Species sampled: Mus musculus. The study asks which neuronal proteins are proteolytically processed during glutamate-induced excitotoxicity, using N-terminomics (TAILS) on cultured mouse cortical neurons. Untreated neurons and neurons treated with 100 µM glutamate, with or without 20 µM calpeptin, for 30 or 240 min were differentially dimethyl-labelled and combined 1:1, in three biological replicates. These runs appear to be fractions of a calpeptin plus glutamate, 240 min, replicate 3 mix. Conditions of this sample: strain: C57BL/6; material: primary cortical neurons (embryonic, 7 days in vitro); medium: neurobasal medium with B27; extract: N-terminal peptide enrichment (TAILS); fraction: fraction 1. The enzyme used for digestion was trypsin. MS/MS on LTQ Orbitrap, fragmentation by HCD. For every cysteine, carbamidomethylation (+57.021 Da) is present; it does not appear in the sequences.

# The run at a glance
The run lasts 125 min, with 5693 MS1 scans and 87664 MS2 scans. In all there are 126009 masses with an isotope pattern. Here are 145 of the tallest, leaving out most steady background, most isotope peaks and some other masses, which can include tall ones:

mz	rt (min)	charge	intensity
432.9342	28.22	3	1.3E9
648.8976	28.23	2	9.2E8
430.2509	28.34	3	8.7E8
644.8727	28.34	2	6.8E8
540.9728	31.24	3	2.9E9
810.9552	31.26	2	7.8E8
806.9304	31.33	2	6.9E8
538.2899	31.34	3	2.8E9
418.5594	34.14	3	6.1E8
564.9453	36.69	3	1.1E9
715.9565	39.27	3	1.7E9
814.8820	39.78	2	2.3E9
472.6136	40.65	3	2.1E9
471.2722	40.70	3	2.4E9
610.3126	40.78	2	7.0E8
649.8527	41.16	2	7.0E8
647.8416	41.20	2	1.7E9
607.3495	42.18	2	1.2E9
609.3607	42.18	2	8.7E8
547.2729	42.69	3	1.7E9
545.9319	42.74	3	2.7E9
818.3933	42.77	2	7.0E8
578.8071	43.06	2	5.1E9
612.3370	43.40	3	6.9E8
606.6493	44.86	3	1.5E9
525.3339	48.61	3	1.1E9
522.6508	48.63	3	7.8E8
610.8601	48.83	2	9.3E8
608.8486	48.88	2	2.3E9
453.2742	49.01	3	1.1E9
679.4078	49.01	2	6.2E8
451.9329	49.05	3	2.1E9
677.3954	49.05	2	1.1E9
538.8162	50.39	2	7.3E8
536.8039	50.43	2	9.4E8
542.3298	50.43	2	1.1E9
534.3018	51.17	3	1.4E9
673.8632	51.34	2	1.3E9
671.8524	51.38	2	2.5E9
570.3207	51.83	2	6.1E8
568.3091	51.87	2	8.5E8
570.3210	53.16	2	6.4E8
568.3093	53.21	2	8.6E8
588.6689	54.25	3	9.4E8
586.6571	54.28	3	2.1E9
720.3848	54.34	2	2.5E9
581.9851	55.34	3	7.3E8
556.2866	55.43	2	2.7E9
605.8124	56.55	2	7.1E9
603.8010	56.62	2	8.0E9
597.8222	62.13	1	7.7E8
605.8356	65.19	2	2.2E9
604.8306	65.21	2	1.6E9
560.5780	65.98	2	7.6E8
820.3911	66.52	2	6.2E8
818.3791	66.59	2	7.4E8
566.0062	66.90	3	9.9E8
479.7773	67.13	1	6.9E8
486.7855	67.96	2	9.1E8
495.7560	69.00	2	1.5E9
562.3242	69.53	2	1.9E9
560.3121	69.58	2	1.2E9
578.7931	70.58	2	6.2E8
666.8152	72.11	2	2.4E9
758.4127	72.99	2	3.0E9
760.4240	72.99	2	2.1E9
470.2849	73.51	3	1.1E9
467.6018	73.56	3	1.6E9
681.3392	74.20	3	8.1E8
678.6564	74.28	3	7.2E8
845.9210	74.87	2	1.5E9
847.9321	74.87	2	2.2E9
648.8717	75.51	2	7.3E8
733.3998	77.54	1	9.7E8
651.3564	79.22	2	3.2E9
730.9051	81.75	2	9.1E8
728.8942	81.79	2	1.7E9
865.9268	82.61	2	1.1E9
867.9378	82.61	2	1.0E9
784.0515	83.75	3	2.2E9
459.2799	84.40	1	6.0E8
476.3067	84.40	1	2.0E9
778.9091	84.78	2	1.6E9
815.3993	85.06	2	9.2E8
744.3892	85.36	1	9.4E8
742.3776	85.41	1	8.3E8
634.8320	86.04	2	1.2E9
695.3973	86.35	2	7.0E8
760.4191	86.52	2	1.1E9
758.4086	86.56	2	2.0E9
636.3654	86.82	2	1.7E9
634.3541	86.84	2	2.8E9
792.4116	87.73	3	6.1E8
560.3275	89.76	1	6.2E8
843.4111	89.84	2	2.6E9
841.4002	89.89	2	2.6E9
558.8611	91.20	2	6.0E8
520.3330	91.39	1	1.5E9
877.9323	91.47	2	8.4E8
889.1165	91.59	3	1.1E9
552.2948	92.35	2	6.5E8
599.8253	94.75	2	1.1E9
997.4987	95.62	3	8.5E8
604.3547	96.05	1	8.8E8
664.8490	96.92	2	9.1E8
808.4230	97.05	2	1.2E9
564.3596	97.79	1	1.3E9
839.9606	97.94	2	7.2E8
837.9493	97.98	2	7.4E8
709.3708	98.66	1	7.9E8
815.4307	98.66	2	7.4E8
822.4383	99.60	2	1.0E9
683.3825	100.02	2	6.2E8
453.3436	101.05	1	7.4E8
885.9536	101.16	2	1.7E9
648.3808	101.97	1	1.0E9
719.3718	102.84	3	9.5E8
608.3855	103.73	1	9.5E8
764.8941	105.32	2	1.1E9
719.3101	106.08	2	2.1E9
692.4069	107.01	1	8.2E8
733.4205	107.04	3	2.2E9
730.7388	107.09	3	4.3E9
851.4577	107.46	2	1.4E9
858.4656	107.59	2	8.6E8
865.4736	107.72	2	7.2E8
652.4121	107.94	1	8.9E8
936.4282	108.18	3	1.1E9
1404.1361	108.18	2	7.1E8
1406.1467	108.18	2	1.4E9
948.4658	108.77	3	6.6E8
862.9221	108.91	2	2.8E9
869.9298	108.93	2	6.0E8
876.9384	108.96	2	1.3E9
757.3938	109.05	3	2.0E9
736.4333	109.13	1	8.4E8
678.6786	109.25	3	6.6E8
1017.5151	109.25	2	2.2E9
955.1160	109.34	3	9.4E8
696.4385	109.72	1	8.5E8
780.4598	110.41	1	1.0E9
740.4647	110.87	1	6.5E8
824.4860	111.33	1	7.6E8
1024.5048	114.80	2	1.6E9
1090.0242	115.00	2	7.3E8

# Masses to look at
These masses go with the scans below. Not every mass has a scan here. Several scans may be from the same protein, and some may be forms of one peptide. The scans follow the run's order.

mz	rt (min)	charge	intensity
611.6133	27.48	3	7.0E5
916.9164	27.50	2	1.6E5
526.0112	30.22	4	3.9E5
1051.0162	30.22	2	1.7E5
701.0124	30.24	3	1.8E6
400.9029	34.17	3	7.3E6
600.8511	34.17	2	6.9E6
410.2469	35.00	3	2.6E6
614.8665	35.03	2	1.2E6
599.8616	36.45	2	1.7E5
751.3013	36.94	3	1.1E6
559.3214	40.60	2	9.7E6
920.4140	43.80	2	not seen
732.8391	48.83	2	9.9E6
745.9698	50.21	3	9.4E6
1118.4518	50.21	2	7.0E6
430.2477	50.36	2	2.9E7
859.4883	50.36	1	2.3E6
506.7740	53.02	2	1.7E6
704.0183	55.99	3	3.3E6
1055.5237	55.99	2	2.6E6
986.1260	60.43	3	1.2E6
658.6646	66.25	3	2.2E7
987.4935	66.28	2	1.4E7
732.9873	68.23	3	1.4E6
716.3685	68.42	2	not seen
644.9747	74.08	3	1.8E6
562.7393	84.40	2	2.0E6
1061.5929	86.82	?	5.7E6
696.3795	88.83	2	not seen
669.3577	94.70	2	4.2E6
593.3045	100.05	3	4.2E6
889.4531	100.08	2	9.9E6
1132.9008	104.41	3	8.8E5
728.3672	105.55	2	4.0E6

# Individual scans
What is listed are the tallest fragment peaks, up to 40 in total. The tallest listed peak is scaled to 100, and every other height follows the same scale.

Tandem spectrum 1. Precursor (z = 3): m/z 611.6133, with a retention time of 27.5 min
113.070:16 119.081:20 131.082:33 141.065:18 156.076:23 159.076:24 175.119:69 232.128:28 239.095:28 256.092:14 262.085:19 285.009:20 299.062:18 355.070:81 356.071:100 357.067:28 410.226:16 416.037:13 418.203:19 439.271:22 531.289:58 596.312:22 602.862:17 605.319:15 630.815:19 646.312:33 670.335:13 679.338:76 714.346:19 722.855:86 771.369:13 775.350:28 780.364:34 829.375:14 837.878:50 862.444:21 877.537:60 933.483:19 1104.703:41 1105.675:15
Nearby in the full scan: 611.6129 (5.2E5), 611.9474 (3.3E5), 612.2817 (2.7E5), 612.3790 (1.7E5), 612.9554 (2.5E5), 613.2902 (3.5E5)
Assignments: 175.119: y1, 418.203: y3, 531.289: y4, 646.312: y5, 775.350: y6, 630.815: y10++, 679.338: y11++, 722.855: y12++, 780.364: y13++, 837.878: y14++, 159.076: b2, 670.335: y11-H2O++, 714.346: y12-NH3++, 771.369: y13-H2O++, 829.375: y14-NH3++, 141.065: b2-H2O, 256.092: b3-H2O, 131.082: a2
Best candidate: GTDDSPK[Dimethyl]NSQEDLQDR, probable
From: Transcription elongation factor A protein-like 3 (Tceal3, Q8R0A5) (or a close relative)

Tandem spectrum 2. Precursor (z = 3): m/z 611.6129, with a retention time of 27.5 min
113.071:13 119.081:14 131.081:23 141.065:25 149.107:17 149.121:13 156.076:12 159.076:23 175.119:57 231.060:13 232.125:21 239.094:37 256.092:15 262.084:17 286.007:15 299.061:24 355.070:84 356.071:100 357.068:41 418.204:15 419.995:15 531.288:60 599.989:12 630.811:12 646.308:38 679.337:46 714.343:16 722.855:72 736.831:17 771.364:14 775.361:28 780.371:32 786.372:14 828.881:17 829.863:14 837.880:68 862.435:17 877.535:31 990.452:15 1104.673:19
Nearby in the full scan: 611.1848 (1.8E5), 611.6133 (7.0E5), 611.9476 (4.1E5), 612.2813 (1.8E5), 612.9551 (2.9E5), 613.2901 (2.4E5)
The same precursor as scan 1 and at about the same time. Recurring here: that scan's y4, y5, y6, y10++, y11++, y12++, y13++ and y14++.
Assignments: 175.119: y1, 418.204: y3, 531.288: y4, 646.308: y5, 775.361: y6, 990.452: y8, 630.811: y10++, 679.337: y11++, 722.855: y12++, 780.371: y13++, 837.880: y14++, 159.076: b2, 829.863: b15++, 714.343: y12-NH3++, 771.364: y13-H2O++, 828.881: y14-H2O++, 141.065: b2-H2O, 256.092: b3-H2O, 131.081: a2, 231.060: internal DD
Best candidate: GTDDSPK[Dimethyl]NSQEDLQDR, probable
From: Transcription elongation factor A protein-like 3 (Tceal3, Q8R0A5) (or a close relative)

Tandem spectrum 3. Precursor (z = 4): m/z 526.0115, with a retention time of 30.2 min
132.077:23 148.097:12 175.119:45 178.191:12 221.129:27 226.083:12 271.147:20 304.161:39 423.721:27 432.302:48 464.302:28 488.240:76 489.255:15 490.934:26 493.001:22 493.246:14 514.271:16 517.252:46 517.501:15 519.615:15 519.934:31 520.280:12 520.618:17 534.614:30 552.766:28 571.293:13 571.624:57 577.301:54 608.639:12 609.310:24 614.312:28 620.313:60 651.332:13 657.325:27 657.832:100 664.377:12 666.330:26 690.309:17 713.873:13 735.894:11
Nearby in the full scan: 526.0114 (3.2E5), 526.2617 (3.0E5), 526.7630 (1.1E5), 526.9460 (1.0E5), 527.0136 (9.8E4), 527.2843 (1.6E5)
Assignments: 175.119: y1, 304.161: y2, 690.309: y5, 423.721: y6++, 488.240: y7++, 552.766: y8++, 609.310: y9++, 657.832: y10++, 735.894: y11++, 490.934: y11+++, 534.614: y12+++, 577.301: y13+++, 620.313: y14+++, 226.083: b2-NH3
Best candidate: NQEQMK[Dimethyl]PLEEK[Dimethyl]QEEER, probable
From: 26S proteasome regulatory subunit 4 (Psmc1, P62192)

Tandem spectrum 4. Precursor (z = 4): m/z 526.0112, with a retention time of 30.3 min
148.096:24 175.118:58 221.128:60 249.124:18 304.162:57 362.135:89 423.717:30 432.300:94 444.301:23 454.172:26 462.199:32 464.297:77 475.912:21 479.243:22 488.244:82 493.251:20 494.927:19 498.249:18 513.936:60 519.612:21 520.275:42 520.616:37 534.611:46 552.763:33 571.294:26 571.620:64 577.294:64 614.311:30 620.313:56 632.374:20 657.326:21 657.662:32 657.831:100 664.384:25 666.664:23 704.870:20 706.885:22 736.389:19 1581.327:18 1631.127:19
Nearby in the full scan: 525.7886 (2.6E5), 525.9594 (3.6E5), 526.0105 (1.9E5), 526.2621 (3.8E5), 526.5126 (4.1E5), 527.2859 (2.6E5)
Same precursor as scan 3 and at about the same time. Recurring here: scan 3's y2, y6++, y7++, y8++, y10++, y12+++, y13+++ and y14+++.
Assignments: 175.118: y1, 304.162: y2, 423.717: y6++, 488.244: y7++, 552.763: y8++, 657.831: y10++, 534.611: y12+++, 577.294: y13+++, 620.313: y14+++, 513.936: b12+++, 479.243: y7-H2O++
Best candidate: NQEQMK[Dimethyl]PLEEK[Dimethyl]QEEER, favoured
From: 26S proteasome regulatory subunit 4 (Psmc1, P62192), if the peptide is right

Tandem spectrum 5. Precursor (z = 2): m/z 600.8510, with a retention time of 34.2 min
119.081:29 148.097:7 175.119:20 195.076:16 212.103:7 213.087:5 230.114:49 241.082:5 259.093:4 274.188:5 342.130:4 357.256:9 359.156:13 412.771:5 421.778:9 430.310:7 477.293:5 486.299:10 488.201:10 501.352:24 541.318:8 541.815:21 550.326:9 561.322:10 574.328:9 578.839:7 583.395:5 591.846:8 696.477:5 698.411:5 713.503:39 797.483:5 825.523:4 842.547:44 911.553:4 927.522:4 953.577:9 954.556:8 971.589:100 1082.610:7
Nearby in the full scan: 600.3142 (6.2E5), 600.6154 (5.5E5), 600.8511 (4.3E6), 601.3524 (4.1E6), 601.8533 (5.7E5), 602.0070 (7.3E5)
Assignments: 175.119: y1, 274.188: y2, 430.310: y3, 501.352: y4, 713.503: y6, 357.256: y6++, 842.547: y7, 421.778: y7++, 971.589: y8, 486.299: y8++, 550.326: y9++, 230.114: b2, 359.156: b3, 488.201: b4, 927.522: b8, 583.395: y5-NH3, 696.477: y6-NH3, 825.523: y7-NH3, 412.771: y7-H2O++, 953.577: y8-H2O, 954.556: y8-NH3, 477.293: y8-H2O++, 1082.610: y9-NH3, 541.318: y9-H2O++, 541.815: y9-NH3++, 212.103: b2-H2O, 213.087: b2-NH3, 342.130: b3-NH3, 591.846: p-H2O++, 241.082: internal EE-H2O, 259.093: internal EE
Best candidate: TQEEIVAK[Dimethyl]VR, probable
From: Protein disulfide-isomerase A4 (Pdia4, P08003)

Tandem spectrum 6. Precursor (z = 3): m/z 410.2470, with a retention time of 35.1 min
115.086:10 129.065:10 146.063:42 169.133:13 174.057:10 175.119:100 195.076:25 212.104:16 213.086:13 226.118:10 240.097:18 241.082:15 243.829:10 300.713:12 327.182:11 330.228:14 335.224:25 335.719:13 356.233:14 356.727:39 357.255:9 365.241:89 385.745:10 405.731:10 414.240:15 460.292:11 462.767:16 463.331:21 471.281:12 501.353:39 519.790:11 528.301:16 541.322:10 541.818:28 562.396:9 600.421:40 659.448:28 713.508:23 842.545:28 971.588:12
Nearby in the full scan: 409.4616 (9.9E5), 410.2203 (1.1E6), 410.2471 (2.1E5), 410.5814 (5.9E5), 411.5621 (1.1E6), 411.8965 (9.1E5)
Relative to scan 5, the neutral mass is about 28.03 Da heavier. Recurring here: scan 5's y1, y4, y6, y6++, y7 and y8.
Assignments: 175.119: y1, 501.353: y4, 600.421: y5, 300.713: y5++, 713.508: y6, 357.255: y6++, 842.545: y7, 971.588: y8, 541.322: y9-H2O++, 541.818: y9-NH3++
Best candidate: [Dimethyl]-TQEEIVAK[Dimethyl]VR, probable
From: Protein disulfide-isomerase A4 (Pdia4, P08003)

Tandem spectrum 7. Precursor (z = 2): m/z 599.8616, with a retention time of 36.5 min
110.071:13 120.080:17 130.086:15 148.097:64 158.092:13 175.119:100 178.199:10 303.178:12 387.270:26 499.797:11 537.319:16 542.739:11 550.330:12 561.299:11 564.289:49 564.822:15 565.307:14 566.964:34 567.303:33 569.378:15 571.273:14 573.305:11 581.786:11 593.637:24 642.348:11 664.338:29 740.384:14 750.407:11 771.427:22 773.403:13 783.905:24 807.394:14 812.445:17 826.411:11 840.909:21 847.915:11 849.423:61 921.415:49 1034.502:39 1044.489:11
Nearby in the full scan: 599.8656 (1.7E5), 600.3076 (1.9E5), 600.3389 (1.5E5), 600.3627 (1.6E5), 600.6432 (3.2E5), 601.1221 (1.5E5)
Assignments: 175.119: y1, 387.270: y3, 771.427: y7, 499.797: y9++, 550.330: y10++, 812.445: b8, 158.092: y1-NH3
Best candidate: VTAK[Dimethyl]TAPDVLR, probable
From: Receptor-type tyrosine-protein phosphatase delta (Ptprd, Q64487)

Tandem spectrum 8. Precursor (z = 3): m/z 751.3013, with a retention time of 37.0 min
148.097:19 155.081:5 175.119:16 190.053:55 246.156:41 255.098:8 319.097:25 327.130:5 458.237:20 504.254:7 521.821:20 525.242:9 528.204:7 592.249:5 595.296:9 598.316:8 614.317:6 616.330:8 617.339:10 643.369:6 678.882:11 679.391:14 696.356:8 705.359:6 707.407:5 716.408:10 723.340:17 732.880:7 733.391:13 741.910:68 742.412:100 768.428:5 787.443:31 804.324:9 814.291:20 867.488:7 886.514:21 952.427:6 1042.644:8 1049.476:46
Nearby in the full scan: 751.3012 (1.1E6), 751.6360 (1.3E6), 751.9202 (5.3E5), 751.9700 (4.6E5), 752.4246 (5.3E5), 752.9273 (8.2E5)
Assignments: 175.119: y1, 246.156: y2, 458.237: y4, 595.296: y5, 952.427: y10, 1049.476: y11, 525.242: y11++, 190.053: b1, 319.097: b2, 255.098: b2-CH4SO, 327.130: internal GGDP
Best candidate: [Acetyl]-M[Oxidation]EAPGSGGGDGGGDPGGDGAHPDAR, probable
From: Phosphatidylinositol 3,4,5-trisphosphate-dependent Rac exchanger 1 protein (Prex1, Q69ZK0)

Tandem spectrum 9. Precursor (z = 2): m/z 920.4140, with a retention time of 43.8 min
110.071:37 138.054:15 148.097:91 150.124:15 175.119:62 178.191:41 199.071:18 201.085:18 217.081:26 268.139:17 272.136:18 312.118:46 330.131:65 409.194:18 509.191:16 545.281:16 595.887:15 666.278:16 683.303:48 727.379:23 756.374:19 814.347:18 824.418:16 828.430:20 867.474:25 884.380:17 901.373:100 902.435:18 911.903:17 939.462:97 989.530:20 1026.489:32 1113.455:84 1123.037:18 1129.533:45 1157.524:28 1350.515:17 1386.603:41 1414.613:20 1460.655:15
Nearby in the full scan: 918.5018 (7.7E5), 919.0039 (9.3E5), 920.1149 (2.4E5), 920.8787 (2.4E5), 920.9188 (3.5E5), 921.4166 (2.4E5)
Assignments: 175.119: y1, 683.303: y5, 814.347: y6, 901.373: y7, 1113.455: y9, 201.085: b2, 330.131: b3, 727.379: b6, 824.418: b7, 939.462: b8, 1026.489: b9, 1157.524: b10, 1414.613: b12, 272.136: y2-NH3, 409.194: y3-NH3, 666.278: y5-NH3, 312.118: b3-H2O, 1129.533: a10, 911.903: p-NH3++, 199.071: internal SE-H2O, 217.081: internal SE, 509.191: internal PCHN, 110.071: immonium H
Best candidate: [Acetyl]-ASELQRPDSMPCHNR, secure
From: Uracil phosphoribosyltransferase homolog (Uprt, B1AVZ0)

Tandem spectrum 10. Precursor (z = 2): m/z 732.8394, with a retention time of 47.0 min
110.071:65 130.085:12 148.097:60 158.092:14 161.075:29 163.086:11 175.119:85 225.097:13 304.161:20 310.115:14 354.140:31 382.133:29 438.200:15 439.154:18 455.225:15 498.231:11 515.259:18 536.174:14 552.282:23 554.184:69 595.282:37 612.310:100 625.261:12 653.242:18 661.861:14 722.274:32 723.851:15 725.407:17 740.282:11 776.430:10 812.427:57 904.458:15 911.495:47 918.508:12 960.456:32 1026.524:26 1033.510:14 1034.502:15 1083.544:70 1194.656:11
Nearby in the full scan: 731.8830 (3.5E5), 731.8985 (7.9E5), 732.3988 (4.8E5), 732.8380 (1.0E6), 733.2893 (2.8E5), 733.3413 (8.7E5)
Assignments: 175.119: y1, 515.259: y4, 612.310: y5, 812.427: y7, 911.495: y8, 1026.524: y9, 1083.544: y10, 382.133: b3, 439.154: b4, 554.184: b5, 740.282: b7, 158.092: y1-NH3, 498.231: y4-NH3, 595.282: y5-NH3, 536.174: b5-H2O, 722.274: b7-H2O, 354.140: a3, 310.115: internal DHG, 438.200: internal PPQD, 110.071: immonium H
Best candidate: [Acetyl]-SDHGDVSLPPQDR, secure
From: STAM-binding protein (Stambp, Q9CQ26)

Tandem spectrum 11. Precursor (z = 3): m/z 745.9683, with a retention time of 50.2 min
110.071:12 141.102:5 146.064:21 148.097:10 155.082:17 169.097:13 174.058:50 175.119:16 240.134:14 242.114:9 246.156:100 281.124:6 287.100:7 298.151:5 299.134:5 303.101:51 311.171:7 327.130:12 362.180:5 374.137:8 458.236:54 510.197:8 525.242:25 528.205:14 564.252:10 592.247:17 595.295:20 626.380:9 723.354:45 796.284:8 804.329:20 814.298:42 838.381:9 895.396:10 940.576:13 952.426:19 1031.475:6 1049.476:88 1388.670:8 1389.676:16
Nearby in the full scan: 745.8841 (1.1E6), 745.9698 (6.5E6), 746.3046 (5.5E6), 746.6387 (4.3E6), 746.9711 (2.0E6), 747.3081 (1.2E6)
Against scan 8, this peptide measures about 16.00 Da lighter. Recurring here: that scan's y1, y2, y4, y5, y10, y11 and y11++. Shifted by that mass: scan 8's b1 to 174.058, b2 to 303.101.
Assignments: 175.119: y1, 246.156: y2, 458.236: y4, 595.295: y5, 298.151: y5++, 723.354: y7, 362.180: y7++, 838.381: y8, 895.396: y9, 952.426: y10, 1049.476: y11, 525.242: y11++, 174.058: b1, 303.101: b2, 374.137: b3, 1031.475: y11-H2O, 510.197: b5-H2O, 146.064: a1, 141.102: internal AP-CO, 155.082: internal PG, 169.097: internal AP, 242.114: internal PGS, 287.100: internal GGGD, 299.134: internal PGSG, 327.130: internal GGDP, 110.071: immonium H
Best candidate: [Acetyl]-MEAPGSGGGDGGGDPGGDGAHPDAR, secure
From: Phosphatidylinositol 3,4,5-trisphosphate-dependent Rac exchanger 1 protein (Prex1, Q69ZK0)

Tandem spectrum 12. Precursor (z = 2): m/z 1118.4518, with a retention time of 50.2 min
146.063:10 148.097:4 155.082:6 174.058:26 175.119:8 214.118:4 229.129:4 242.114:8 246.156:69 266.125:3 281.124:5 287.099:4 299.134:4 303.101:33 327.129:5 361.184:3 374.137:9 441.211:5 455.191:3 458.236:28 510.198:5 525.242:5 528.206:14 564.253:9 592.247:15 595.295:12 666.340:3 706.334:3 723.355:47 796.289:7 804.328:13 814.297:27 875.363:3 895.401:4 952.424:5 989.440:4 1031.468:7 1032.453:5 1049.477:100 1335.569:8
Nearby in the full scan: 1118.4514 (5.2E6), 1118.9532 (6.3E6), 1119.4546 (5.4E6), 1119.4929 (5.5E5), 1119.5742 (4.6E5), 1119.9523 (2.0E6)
Same neutral mass as scan 11, at another charge and at about the same time. Recurring here: scan 11's y1, y2, y4, y5, y7, y9, y10 and y11.
Assignments: 175.119: y1, 246.156: y2, 361.184: y3, 458.236: y4, 595.295: y5, 723.355: y7, 895.401: y9, 952.424: y10, 1049.477: y11, 1335.569: y15, 174.058: b1, 303.101: b2, 374.137: b3, 229.129: y2-NH3, 441.211: y4-NH3, 1031.468: y11-H2O, 1032.453: y11-NH3, 510.198: b5-H2O, 146.063: a1, 155.082: internal PG, 242.114: internal PGS, 266.125: internal GAH, 287.099: internal GGGD, 299.134: internal PGSG, 327.129: internal GGDP, 455.191: internal PGGDGA
Best candidate: [Acetyl]-MEAPGSGGGDGGGDPGGDGAHPDAR, secure
From: Phosphatidylinositol 3,4,5-trisphosphate-dependent Rac exchanger 1 protein (Prex1, Q69ZK0)

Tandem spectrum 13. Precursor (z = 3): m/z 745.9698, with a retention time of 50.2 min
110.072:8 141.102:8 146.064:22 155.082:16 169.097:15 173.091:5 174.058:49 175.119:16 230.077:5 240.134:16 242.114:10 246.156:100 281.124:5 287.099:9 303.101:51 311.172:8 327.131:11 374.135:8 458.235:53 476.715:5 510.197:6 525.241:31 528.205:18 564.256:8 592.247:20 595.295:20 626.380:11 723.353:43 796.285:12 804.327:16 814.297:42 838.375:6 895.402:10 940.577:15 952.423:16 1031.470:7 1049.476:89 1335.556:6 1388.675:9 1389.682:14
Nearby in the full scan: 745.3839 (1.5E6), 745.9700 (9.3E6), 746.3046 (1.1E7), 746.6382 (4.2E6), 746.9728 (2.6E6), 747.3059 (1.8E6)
Same neutral mass as scan 12, at another charge and at about the same time. Recurring here: scan 12's y2, y4, y5, y7, y9, y10, y11 and y15.
Assignments: 175.119: y1, 246.156: y2, 458.235: y4, 595.295: y5, 723.353: y7, 838.375: y8, 895.402: y9, 952.423: y10, 476.715: y10++, 1049.476: y11, 525.241: y11++, 1335.556: y15, 174.058: b1, 303.101: b2, 374.135: b3, 1031.470: y11-H2O, 510.197: b5-H2O, 146.064: a1, 141.102: internal AP-CO, 155.082: internal PG, 169.097: internal AP, 230.077: internal GGD, 242.114: internal PGS, 287.099: internal GGGD, 327.131: internal GGDP, 110.072: immonium H
Best candidate: [Acetyl]-MEAPGSGGGDGGGDPGGDGAHPDAR, secure
From: Phosphatidylinositol 3,4,5-trisphosphate-dependent Rac exchanger 1 protein (Prex1, Q69ZK0)

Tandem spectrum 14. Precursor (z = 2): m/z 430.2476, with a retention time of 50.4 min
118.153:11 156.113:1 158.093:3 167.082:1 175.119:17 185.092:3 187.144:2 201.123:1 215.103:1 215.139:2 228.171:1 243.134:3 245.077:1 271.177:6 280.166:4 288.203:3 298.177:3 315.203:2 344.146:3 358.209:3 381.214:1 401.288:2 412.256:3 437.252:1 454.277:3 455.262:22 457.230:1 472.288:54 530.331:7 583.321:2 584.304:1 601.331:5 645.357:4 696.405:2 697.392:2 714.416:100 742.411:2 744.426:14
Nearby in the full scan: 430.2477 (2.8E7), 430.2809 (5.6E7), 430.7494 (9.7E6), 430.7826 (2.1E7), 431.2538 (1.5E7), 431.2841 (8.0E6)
Assignments: 175.119: y1, 288.203: y2, 401.288: y3, 530.331: y4, 645.357: y5, 744.426: y6, 215.139: b2, 158.093: y1-NH3, 271.177: y2-NH3, 187.144: a2, 344.146: internal VDE, 457.230: internal VDEI
Best candidate: [Dimethyl]-SVDEIIR, probable
From: Peroxiredoxin-1 (Prdx1, P35700)

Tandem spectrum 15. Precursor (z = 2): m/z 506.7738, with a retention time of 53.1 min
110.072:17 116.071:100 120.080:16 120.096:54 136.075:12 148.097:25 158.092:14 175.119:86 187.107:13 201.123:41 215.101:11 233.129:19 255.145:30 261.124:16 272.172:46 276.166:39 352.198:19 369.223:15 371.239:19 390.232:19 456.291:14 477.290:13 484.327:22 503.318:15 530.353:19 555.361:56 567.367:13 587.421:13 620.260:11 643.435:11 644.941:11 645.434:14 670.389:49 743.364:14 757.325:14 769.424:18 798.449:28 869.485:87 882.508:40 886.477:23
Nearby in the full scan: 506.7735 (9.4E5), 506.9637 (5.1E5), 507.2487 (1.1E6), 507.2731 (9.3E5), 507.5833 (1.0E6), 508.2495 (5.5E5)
Assignments: 175.119: y1, 272.172: y2, 371.239: y3, 484.327: y4, 555.361: y5, 670.389: y6, 798.449: y7, 869.485: y8, 215.101: b2, 158.092: y1-NH3, 255.145: y2-NH3, 116.071: a1, 187.107: a2
Best candidate: [Dimethyl]-DAQDALVPR, probable
From: Transcription elongation factor A protein-like 3 (Tceal3, Q8R0A5) (or a close relative)

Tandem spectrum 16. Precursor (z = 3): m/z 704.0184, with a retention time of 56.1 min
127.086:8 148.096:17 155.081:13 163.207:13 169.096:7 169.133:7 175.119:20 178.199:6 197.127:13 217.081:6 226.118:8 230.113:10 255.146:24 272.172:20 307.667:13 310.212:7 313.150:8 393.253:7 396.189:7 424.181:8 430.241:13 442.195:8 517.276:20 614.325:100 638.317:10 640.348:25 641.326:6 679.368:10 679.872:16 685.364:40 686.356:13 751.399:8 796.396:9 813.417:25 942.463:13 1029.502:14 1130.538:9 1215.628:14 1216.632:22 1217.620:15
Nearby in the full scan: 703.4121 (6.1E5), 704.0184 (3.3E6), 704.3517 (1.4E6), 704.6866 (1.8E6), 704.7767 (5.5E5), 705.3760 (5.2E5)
Assignments: 175.119: y1, 272.172: y2, 430.241: y4, 517.276: y5, 614.325: y6, 307.667: y6++, 685.364: y7, 813.417: y8, 942.463: y9, 1029.502: y10, 1130.538: y11, 155.081: b2, 226.118: b3, 313.150: b4, 442.195: b5, 638.317: b7, 751.399: b8, 255.146: y2-NH3, 796.396: y8-NH3, 424.181: b5-H2O, 127.086: a2, 169.096: internal PA, 169.133: internal PV-CO, 197.127: internal PV, 217.081: internal SE, 230.113: internal TQ, 310.212: internal PVL
Best candidate: GPASEPVLTQTSEQAPSSAPR, secure
From: Receptor-type tyrosine-protein phosphatase delta (Ptprd, Q64487)

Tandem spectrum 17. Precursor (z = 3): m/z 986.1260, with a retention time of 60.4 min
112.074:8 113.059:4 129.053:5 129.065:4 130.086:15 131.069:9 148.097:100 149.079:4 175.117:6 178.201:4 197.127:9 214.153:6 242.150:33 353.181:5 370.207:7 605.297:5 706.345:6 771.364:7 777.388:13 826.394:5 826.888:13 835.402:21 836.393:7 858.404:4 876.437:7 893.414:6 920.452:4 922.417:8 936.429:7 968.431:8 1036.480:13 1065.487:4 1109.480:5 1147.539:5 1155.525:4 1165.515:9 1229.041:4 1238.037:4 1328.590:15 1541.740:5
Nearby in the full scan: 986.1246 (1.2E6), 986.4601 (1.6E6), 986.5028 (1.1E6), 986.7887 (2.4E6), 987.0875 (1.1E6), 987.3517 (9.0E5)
Assignments: 175.117: y1, 605.297: y6, 706.345: y7, 777.388: y8, 876.437: y9, 1036.480: y10, 1165.515: y11, 1328.590: y12, 1541.740: y14, 771.364: y14++, 835.402: y15++, 936.429: y17++, 1065.487: y19++, 129.065: b2, 242.150: b3, 370.207: b4, 1147.539: y11-H2O, 826.394: y15-H2O++, 826.888: y15-NH3++, 1229.041: y22-NH3++, 353.181: b4-NH3, 1155.525: b11-NH3, 214.153: a3
Best candidate: GALQIEQSEESDQGK[Dimethyl]YECVATNSAGTR, probable
From: Receptor-type tyrosine-protein phosphatase delta (Ptprd, Q64487)

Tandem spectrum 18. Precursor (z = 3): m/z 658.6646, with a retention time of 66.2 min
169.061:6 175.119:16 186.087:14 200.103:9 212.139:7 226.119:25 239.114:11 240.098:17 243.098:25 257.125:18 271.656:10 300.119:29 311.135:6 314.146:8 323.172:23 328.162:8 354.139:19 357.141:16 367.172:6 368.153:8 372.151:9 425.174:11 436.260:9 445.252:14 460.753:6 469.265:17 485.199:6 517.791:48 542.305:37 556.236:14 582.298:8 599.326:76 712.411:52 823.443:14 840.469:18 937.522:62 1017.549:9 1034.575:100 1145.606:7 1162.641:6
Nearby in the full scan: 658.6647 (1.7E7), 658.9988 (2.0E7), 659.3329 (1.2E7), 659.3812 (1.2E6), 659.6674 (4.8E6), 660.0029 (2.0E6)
Assignments: 175.119: y1, 445.252: y5, 542.305: y6, 271.656: y6++, 599.326: y7, 712.411: y8, 840.469: y9, 937.522: y10, 469.265: y10++, 1034.575: y11, 517.791: y11++, 1162.641: y12, 243.098: b2, 300.119: b3, 357.141: b4, 485.199: b5, 556.236: b6, 582.298: y7-NH3, 823.443: y9-NH3, 460.753: y10-NH3++, 1017.549: y11-NH3, 1145.606: y12-NH3, 186.087: internal GQ, 200.103: internal QA, 226.119: internal QP, 257.125: internal QQ, 314.146: internal GGQA, 323.172: internal QPP, 328.162: internal QAQ, 372.151: internal EGGQ
Best candidate: [Acetyl]-AEGGQAQQQPPQLGPGAAAR, secure
From: RNA binding protein fox-1 homolog 2 (Rbfox2, Q8BP71)

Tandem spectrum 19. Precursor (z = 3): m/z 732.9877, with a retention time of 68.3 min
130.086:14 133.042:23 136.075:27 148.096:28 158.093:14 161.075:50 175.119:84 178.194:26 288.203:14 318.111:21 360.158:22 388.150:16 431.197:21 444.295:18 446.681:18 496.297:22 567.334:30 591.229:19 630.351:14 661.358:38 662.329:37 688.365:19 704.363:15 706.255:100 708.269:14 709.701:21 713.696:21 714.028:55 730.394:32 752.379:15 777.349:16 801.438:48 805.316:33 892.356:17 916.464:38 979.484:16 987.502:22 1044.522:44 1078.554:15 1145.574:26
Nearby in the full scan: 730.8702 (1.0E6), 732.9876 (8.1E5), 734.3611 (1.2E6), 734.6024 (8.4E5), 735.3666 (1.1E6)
Assignments: 175.119: y1, 288.203: y2, 496.297: y4, 567.334: y5, 730.394: y6, 801.438: y7, 916.464: y8, 987.502: y9, 1044.522: y10, 1145.574: y11, 318.111: b2, 431.197: b3, 591.229: b4, 706.255: b5, 805.316: b6, 892.356: b7, 158.093: y1-NH3, 161.075: a1, 133.042: immonium C(cam), 136.075: immonium Y
Best candidate: [Dimethyl]-CELCDVSCTGADAYAAHIR, probable
From: Zinc finger RNA-binding protein (Zfr, O88532)

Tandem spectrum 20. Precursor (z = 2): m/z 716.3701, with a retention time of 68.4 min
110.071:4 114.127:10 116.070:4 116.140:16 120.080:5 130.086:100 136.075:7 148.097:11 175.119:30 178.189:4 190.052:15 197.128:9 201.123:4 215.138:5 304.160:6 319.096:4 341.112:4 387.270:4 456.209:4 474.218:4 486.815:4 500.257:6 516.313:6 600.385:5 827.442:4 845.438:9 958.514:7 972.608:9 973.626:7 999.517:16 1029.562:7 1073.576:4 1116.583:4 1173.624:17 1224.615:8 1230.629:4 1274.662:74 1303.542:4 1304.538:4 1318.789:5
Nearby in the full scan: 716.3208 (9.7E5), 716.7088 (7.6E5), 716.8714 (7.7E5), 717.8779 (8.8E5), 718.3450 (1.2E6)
Assignments: 175.119: y1, 387.270: y3, 516.313: y4, 845.438: y7, 958.514: y8, 1029.562: y9, 1116.583: y10, 1173.624: y11, 1274.662: y12, 474.218: b5, 827.442: y7-H2O, 456.209: b5-H2O, 130.086: a1
Best candidate: [Dimethyl]-ETGSAIEAEELVR, probable
From: Chondroitin sulfate proteoglycan 5 (Cspg5, Q71M36)

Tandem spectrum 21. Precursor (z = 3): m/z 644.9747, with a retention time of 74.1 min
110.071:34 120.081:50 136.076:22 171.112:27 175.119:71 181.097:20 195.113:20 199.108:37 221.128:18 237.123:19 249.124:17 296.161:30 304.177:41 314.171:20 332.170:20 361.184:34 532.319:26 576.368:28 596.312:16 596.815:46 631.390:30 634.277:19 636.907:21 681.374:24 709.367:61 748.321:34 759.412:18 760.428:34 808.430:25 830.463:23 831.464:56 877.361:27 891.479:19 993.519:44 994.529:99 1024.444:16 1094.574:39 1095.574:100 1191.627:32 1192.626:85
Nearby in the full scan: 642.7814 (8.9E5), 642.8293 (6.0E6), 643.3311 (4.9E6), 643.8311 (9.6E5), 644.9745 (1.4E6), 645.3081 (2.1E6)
Assignments: 175.119: y1, 361.184: y3, 181.097: y3++, 634.277: y6, 748.321: y7, 877.361: y8, 1024.444: y9, 709.367: b7, 808.430: b8, 891.479: b9-H2O, 681.374: a7, 120.081: immonium F
Best candidate: GSK[Dimethyl]GFGFVTFENSADADR, outside chance
From: RNA binding protein fox-1 homolog 2 (Rbfox2, Q8BP71) (or a close relative), if the peptide is right

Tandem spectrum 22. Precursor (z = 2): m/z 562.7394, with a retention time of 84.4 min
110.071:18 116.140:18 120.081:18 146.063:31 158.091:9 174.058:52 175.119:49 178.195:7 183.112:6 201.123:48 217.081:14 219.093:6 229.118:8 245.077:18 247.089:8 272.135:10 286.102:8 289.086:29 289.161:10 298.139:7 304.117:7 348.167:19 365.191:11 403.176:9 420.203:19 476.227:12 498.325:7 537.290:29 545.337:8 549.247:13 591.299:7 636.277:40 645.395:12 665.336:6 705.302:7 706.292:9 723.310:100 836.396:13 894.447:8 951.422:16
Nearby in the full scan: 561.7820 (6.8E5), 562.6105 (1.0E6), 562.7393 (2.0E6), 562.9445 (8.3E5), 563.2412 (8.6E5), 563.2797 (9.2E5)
Assignments: 175.119: y1, 289.161: y2, 420.203: y3, 549.247: y4, 636.277: y5, 723.310: y6, 836.396: y7, 951.422: y8, 174.058: b1, 289.086: b2, 158.091: y1-NH3, 272.135: y2-NH3, 403.176: y3-NH3, 705.302: y6-H2O, 146.063: a1, 183.112: internal LS-H2O, 201.123: internal LS, 217.081: internal SE, 229.118: internal DL, 286.102: internal SSE-H2O, 304.117: internal SSE
Best candidate: [Acetyl]-MDLSSEMNR, secure
From: Neuron navigator 3 (Nav3, A0A668KM70)

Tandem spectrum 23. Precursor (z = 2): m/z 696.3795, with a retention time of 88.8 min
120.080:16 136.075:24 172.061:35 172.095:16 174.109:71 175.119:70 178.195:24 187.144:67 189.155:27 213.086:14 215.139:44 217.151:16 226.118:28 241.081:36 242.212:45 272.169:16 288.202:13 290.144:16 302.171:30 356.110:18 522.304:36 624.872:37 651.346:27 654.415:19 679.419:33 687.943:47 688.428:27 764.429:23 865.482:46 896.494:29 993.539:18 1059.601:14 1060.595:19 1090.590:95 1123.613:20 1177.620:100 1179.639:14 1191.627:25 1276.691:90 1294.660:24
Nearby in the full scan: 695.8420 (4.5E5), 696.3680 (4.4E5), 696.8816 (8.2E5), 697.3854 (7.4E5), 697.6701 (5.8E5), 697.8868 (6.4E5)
Assignments: 175.119: y1, 288.202: y2, 522.304: y4, 651.346: y5, 764.429: y6, 865.482: y7, 993.539: y8, 1090.590: y9, 1177.620: y10, 1276.691: y11, 215.139: b2, 302.171: b3, 187.144: a2, 226.118: internal PQ, 136.075: immonium Y
Best candidate: [Dimethyl]-SVSPQTLEAYIR, probable
From: Spastin (Spast, Q9QYY8)

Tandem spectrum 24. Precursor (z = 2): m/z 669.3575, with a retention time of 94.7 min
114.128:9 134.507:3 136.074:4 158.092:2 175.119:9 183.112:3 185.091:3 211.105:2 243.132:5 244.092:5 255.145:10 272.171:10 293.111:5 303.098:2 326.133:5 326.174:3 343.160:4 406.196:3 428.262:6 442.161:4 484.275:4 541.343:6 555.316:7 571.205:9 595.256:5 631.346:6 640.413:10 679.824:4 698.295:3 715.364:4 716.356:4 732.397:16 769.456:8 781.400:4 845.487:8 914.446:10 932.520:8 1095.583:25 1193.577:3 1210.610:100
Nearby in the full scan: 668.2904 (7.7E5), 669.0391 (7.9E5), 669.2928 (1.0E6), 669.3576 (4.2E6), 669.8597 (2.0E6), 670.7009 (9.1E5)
Assignments: 175.119: y1, 272.171: y2, 428.262: y4, 541.343: y5, 640.413: y6, 769.456: y7, 932.520: y8, 1095.583: y9, 1210.610: y10, 243.132: b2, 406.196: b3, 698.295: b5, 158.092: y1-NH3, 255.145: y2-NH3, 1193.577: y10-NH3, 293.111: internal YE, 442.161: internal DYY, 571.205: internal DYYE, 136.074: immonium Y
Best candidate: [Dimethyl]-VDYYEVLGVPR, probable
From: DnaJ homolog subfamily B member 3 (Dnajb3, O35723)

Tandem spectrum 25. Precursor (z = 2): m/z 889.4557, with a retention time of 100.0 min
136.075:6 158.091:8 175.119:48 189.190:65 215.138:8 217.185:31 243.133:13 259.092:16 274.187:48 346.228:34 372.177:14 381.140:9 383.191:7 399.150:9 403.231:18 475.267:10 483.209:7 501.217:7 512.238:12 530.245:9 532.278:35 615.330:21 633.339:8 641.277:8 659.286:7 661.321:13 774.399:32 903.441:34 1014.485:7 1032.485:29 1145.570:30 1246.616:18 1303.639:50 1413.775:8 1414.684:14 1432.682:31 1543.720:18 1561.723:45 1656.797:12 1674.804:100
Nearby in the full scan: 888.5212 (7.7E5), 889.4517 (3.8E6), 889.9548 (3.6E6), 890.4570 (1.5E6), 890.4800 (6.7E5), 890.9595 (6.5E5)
Assignments: 175.119: y1, 274.187: y2, 403.231: y3, 532.278: y4, 661.321: y5, 774.399: y6, 903.441: y7, 1032.485: y8, 1145.570: y9, 1303.639: y11, 1432.682: y12, 1561.723: y13, 1674.804: y14, 217.185: b2, 346.228: b3, 475.267: b4, 633.339: b6, 158.091: y1-NH3, 1543.720: y13-H2O, 1656.797: y14-H2O, 615.330: b6-H2O, 189.190: a2, 215.138: internal TL, 243.133: internal IE, 259.092: internal EE, 372.177: internal IEE, 501.217: internal EEIE
Best candidate: [Dimethyl:2H(4)]-AIEEGTLEEIEEEVR, probable
From: SWI/SNF-related matrix-associated actin-dependent regulator of chromatin subfamily A member 4 (Smarca4, Q3TKT4)

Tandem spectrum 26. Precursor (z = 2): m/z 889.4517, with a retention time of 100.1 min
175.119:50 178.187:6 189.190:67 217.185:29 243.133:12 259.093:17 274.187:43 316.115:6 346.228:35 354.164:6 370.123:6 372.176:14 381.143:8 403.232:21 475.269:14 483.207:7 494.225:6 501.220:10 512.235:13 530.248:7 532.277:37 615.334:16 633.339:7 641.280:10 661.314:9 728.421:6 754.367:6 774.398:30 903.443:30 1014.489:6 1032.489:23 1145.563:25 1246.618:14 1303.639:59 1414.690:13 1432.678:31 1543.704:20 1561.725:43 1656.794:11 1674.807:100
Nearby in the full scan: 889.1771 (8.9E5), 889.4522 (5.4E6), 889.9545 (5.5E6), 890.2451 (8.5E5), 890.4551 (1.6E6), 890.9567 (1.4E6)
The same precursor as scan 25 and at about the same time. Recurring here: scan 25's y6, y7, y8, y9, y11, y12, y13 and y14.
Assignments: 175.119: y1, 274.187: y2, 403.232: y3, 532.277: y4, 661.314: y5, 774.398: y6, 903.443: y7, 1032.489: y8, 1145.563: y9, 1303.639: y11, 1432.678: y12, 1561.725: y13, 1674.807: y14, 217.185: b2, 346.228: b3, 475.269: b4, 633.339: b6, 1543.704: y13-H2O, 1656.794: y14-H2O, 615.334: b6-H2O, 189.190: a2, 243.133: internal IE, 259.093: internal EE, 316.115: internal EEG, 354.164: internal IEE-H2O, 372.176: internal IEE, 501.220: internal EEIE
Best candidate: [Dimethyl:2H(4)]-AIEEGTLEEIEEEVR, probable
From: SWI/SNF-related matrix-associated actin-dependent regulator of chromatin subfamily A member 4 (Smarca4, Q3TKT4)

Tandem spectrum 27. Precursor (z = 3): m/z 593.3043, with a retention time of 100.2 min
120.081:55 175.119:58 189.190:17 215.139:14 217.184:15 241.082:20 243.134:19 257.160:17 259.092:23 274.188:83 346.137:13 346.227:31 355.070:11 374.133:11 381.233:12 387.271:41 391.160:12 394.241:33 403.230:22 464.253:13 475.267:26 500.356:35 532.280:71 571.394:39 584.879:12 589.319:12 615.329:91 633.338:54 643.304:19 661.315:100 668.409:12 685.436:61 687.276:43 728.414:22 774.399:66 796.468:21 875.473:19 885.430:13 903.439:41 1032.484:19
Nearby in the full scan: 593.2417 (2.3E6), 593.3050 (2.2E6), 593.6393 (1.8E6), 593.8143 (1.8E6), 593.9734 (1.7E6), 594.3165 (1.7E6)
The same neutral mass as scan 26, in a different charge state and at about the same time. Recurring here: that scan's b6, y1, y2, y3, y5, y6, y7 and y8.
Assignments: 175.119: y1, 274.188: y2, 403.230: y3, 661.315: y5, 774.399: y6, 903.439: y7, 1032.484: y8, 217.184: b2, 346.227: b3, 475.267: b4, 633.338: b6, 875.473: b8, 257.160: y2-NH3, 643.304: y5-H2O, 885.430: y7-H2O, 615.329: b6-H2O, 728.414: b7-H2O, 189.190: a2, 215.139: internal TL, 241.082: internal EE-H2O, 243.134: internal IE, 259.092: internal EE
Best candidate: [Dimethyl:2H(4)]-AIEEGTLEEIEEEVR, probable
From: SWI/SNF-related matrix-associated actin-dependent regulator of chromatin subfamily A member 4 (Smarca4, Q3TKT4)

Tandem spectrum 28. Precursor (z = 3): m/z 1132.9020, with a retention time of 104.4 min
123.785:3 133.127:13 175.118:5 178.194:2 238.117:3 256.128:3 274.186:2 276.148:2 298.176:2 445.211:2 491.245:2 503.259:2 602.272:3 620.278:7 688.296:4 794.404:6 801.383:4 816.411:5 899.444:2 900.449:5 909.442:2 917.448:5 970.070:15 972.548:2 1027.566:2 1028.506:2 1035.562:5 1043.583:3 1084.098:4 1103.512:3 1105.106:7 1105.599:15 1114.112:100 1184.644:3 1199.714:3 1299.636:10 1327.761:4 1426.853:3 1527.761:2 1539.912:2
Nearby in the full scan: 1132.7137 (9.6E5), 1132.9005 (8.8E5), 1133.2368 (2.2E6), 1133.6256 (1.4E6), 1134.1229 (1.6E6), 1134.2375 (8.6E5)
Assignments: 175.118: y1, 274.186: y2, 794.404: y6, 909.442: y7, 1103.512: y9, 1299.636: y11, 276.148: b2, 491.245: b5, 620.278: b6, 816.411: b8, 917.448: b9, 602.272: b6-H2O, 899.444: b9-H2O, 133.127: a1, 238.117: internal PAS-H2O, 256.128: internal PAS, 298.176: internal PVT
Best candidate: [Dimethyl:2H(4)]-QDAGSEPVTPASLAALQSDVQPVGHDYVEEVR, uncertain
From: Zinc finger RNA-binding protein (Zfr, O88532), if the peptide is right

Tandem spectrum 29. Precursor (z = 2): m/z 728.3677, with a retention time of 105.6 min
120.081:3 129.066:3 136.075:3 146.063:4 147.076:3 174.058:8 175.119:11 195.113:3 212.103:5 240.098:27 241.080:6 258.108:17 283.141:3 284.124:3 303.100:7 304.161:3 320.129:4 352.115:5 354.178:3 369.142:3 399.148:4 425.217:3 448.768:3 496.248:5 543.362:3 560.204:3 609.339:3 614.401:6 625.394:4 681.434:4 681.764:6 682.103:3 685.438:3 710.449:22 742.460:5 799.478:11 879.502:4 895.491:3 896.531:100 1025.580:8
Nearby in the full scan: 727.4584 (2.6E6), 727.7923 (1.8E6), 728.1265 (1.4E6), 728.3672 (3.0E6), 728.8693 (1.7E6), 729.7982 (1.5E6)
Assignments: 175.119: y1, 543.362: y5, 614.401: y6, 685.438: y7, 742.460: y8, 799.478: y9, 896.531: y10, 448.768: y10++, 1025.580: y11, 174.058: b1, 303.100: b2, 560.204: b4, 879.502: y10-NH3, 146.063: a1, 129.066: internal GA, 212.103: internal PGG, 240.098: internal EQ-H2O, 258.108: internal EQ, 283.141: internal PGGA, 284.124: internal EPG, 354.178: internal PGGAA, 425.217: internal PGGAAA
Best candidate: [Acetyl]-MEQEPGGAAAALLR, secure
From: GTPase activating RANGAP domain-like 3 (Garnl3, A2AUQ6)

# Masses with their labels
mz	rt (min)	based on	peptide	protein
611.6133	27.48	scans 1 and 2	GTDDSPK[Dimethyl]NSQEDLQDR	Tceal3 (or a close relative)
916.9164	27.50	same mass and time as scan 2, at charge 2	GTDDSPK[Dimethyl]NSQEDLQDR	Tceal3 (or a close relative)
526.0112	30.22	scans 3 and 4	NQEQMK[Dimethyl]PLEEK[Dimethyl]QEEER	Psmc1
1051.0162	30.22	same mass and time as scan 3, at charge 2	NQEQMK[Dimethyl]PLEEK[Dimethyl]QEEER	Psmc1
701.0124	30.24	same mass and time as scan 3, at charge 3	NQEQMK[Dimethyl]PLEEK[Dimethyl]QEEER	Psmc1
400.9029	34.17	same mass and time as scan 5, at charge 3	TQEEIVAK[Dimethyl]VR	Pdia4
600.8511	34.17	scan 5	TQEEIVAK[Dimethyl]VR	Pdia4
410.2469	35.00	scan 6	[Dimethyl]-TQEEIVAK[Dimethyl]VR	Pdia4
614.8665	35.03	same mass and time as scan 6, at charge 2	[Dimethyl]-TQEEIVAK[Dimethyl]VR	Pdia4
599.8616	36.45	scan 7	VTAK[Dimethyl]TAPDVLR	Ptprd
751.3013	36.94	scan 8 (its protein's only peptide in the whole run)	[Acetyl]-M[Oxidation]EAPGSGGGDGGGDPGGDGAHPDAR	Prex1 (rests on one peptide)
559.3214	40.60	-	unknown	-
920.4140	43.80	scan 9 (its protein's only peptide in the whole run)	[Acetyl]-ASELQRPDSMPCHNR	Uprt (rests on one peptide)
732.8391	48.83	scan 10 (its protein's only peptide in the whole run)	[Acetyl]-SDHGDVSLPPQDR	Stambp (rests on one peptide)
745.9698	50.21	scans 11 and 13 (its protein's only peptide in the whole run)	[Acetyl]-MEAPGSGGGDGGGDPGGDGAHPDAR	Prex1 (rests on one peptide)
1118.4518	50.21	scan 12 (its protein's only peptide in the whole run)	[Acetyl]-MEAPGSGGGDGGGDPGGDGAHPDAR	Prex1 (rests on one peptide)
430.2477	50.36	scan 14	[Dimethyl]-SVDEIIR	Prdx1
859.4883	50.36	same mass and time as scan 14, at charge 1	[Dimethyl]-SVDEIIR	Prdx1
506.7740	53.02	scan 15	[Dimethyl]-DAQDALVPR	Tceal3 (or a close relative)
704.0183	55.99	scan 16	GPASEPVLTQTSEQAPSSAPR	Ptprd
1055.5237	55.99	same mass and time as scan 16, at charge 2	GPASEPVLTQTSEQAPSSAPR	Ptprd
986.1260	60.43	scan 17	GALQIEQSEESDQGK[Dimethyl]YECVATNSAGTR	Ptprd
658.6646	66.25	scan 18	[Acetyl]-AEGGQAQQQPPQLGPGAAAR	Rbfox2
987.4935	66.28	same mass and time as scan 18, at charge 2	[Acetyl]-AEGGQAQQQPPQLGPGAAAR	Rbfox2
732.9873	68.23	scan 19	[Dimethyl]-CELCDVSCTGADAYAAHIR	Zfr
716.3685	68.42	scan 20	[Dimethyl]-ETGSAIEAEELVR	Cspg5
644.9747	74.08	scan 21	GSK[Dimethyl]GFGFVTFENSADADR (only a guess)	Rbfox2 (or a close relative), if the peptide is right
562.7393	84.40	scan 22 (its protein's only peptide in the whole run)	[Acetyl]-MDLSSEMNR	Nav3 (rests on one peptide)
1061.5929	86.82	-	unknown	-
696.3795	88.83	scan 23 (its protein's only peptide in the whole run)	[Dimethyl]-SVSPQTLEAYIR	Spast (rests on one peptide)
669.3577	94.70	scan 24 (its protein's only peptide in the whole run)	[Dimethyl]-VDYYEVLGVPR	Dnajb3 (rests on one peptide)
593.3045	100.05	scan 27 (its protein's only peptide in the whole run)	[Dimethyl:2H(4)]-AIEEGTLEEIEEEVR	Smarca4 (rests on one peptide)
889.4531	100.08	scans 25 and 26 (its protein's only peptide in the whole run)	[Dimethyl:2H(4)]-AIEEGTLEEIEEEVR	Smarca4 (rests on one peptide)
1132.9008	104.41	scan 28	[Dimethyl:2H(4)]-QDAGSEPVTPASLAALQSDVQPVGHDYVEEVR (only a guess)	Zfr, if the peptide is right
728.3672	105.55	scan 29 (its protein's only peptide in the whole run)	[Acetyl]-MEQEPGGAAAALLR	Garnl3 (rests on one peptide)

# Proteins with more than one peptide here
- Scans 1, 2 and 15: 2 peptides of Transcription elongation factor A protein-like 3 (Tceal3, Q8R0A5). These scans cover residues 116-131 and 167-175 of its 200 residues. Each could also come from a close relative.
- Scans 7, 16 and 17: 3 peptides of Receptor-type tyrosine-protein phosphatase delta (Ptprd, Q64487). These scans cover residues 190-216, 402-422 and 1099-1109 of its 1912 residues.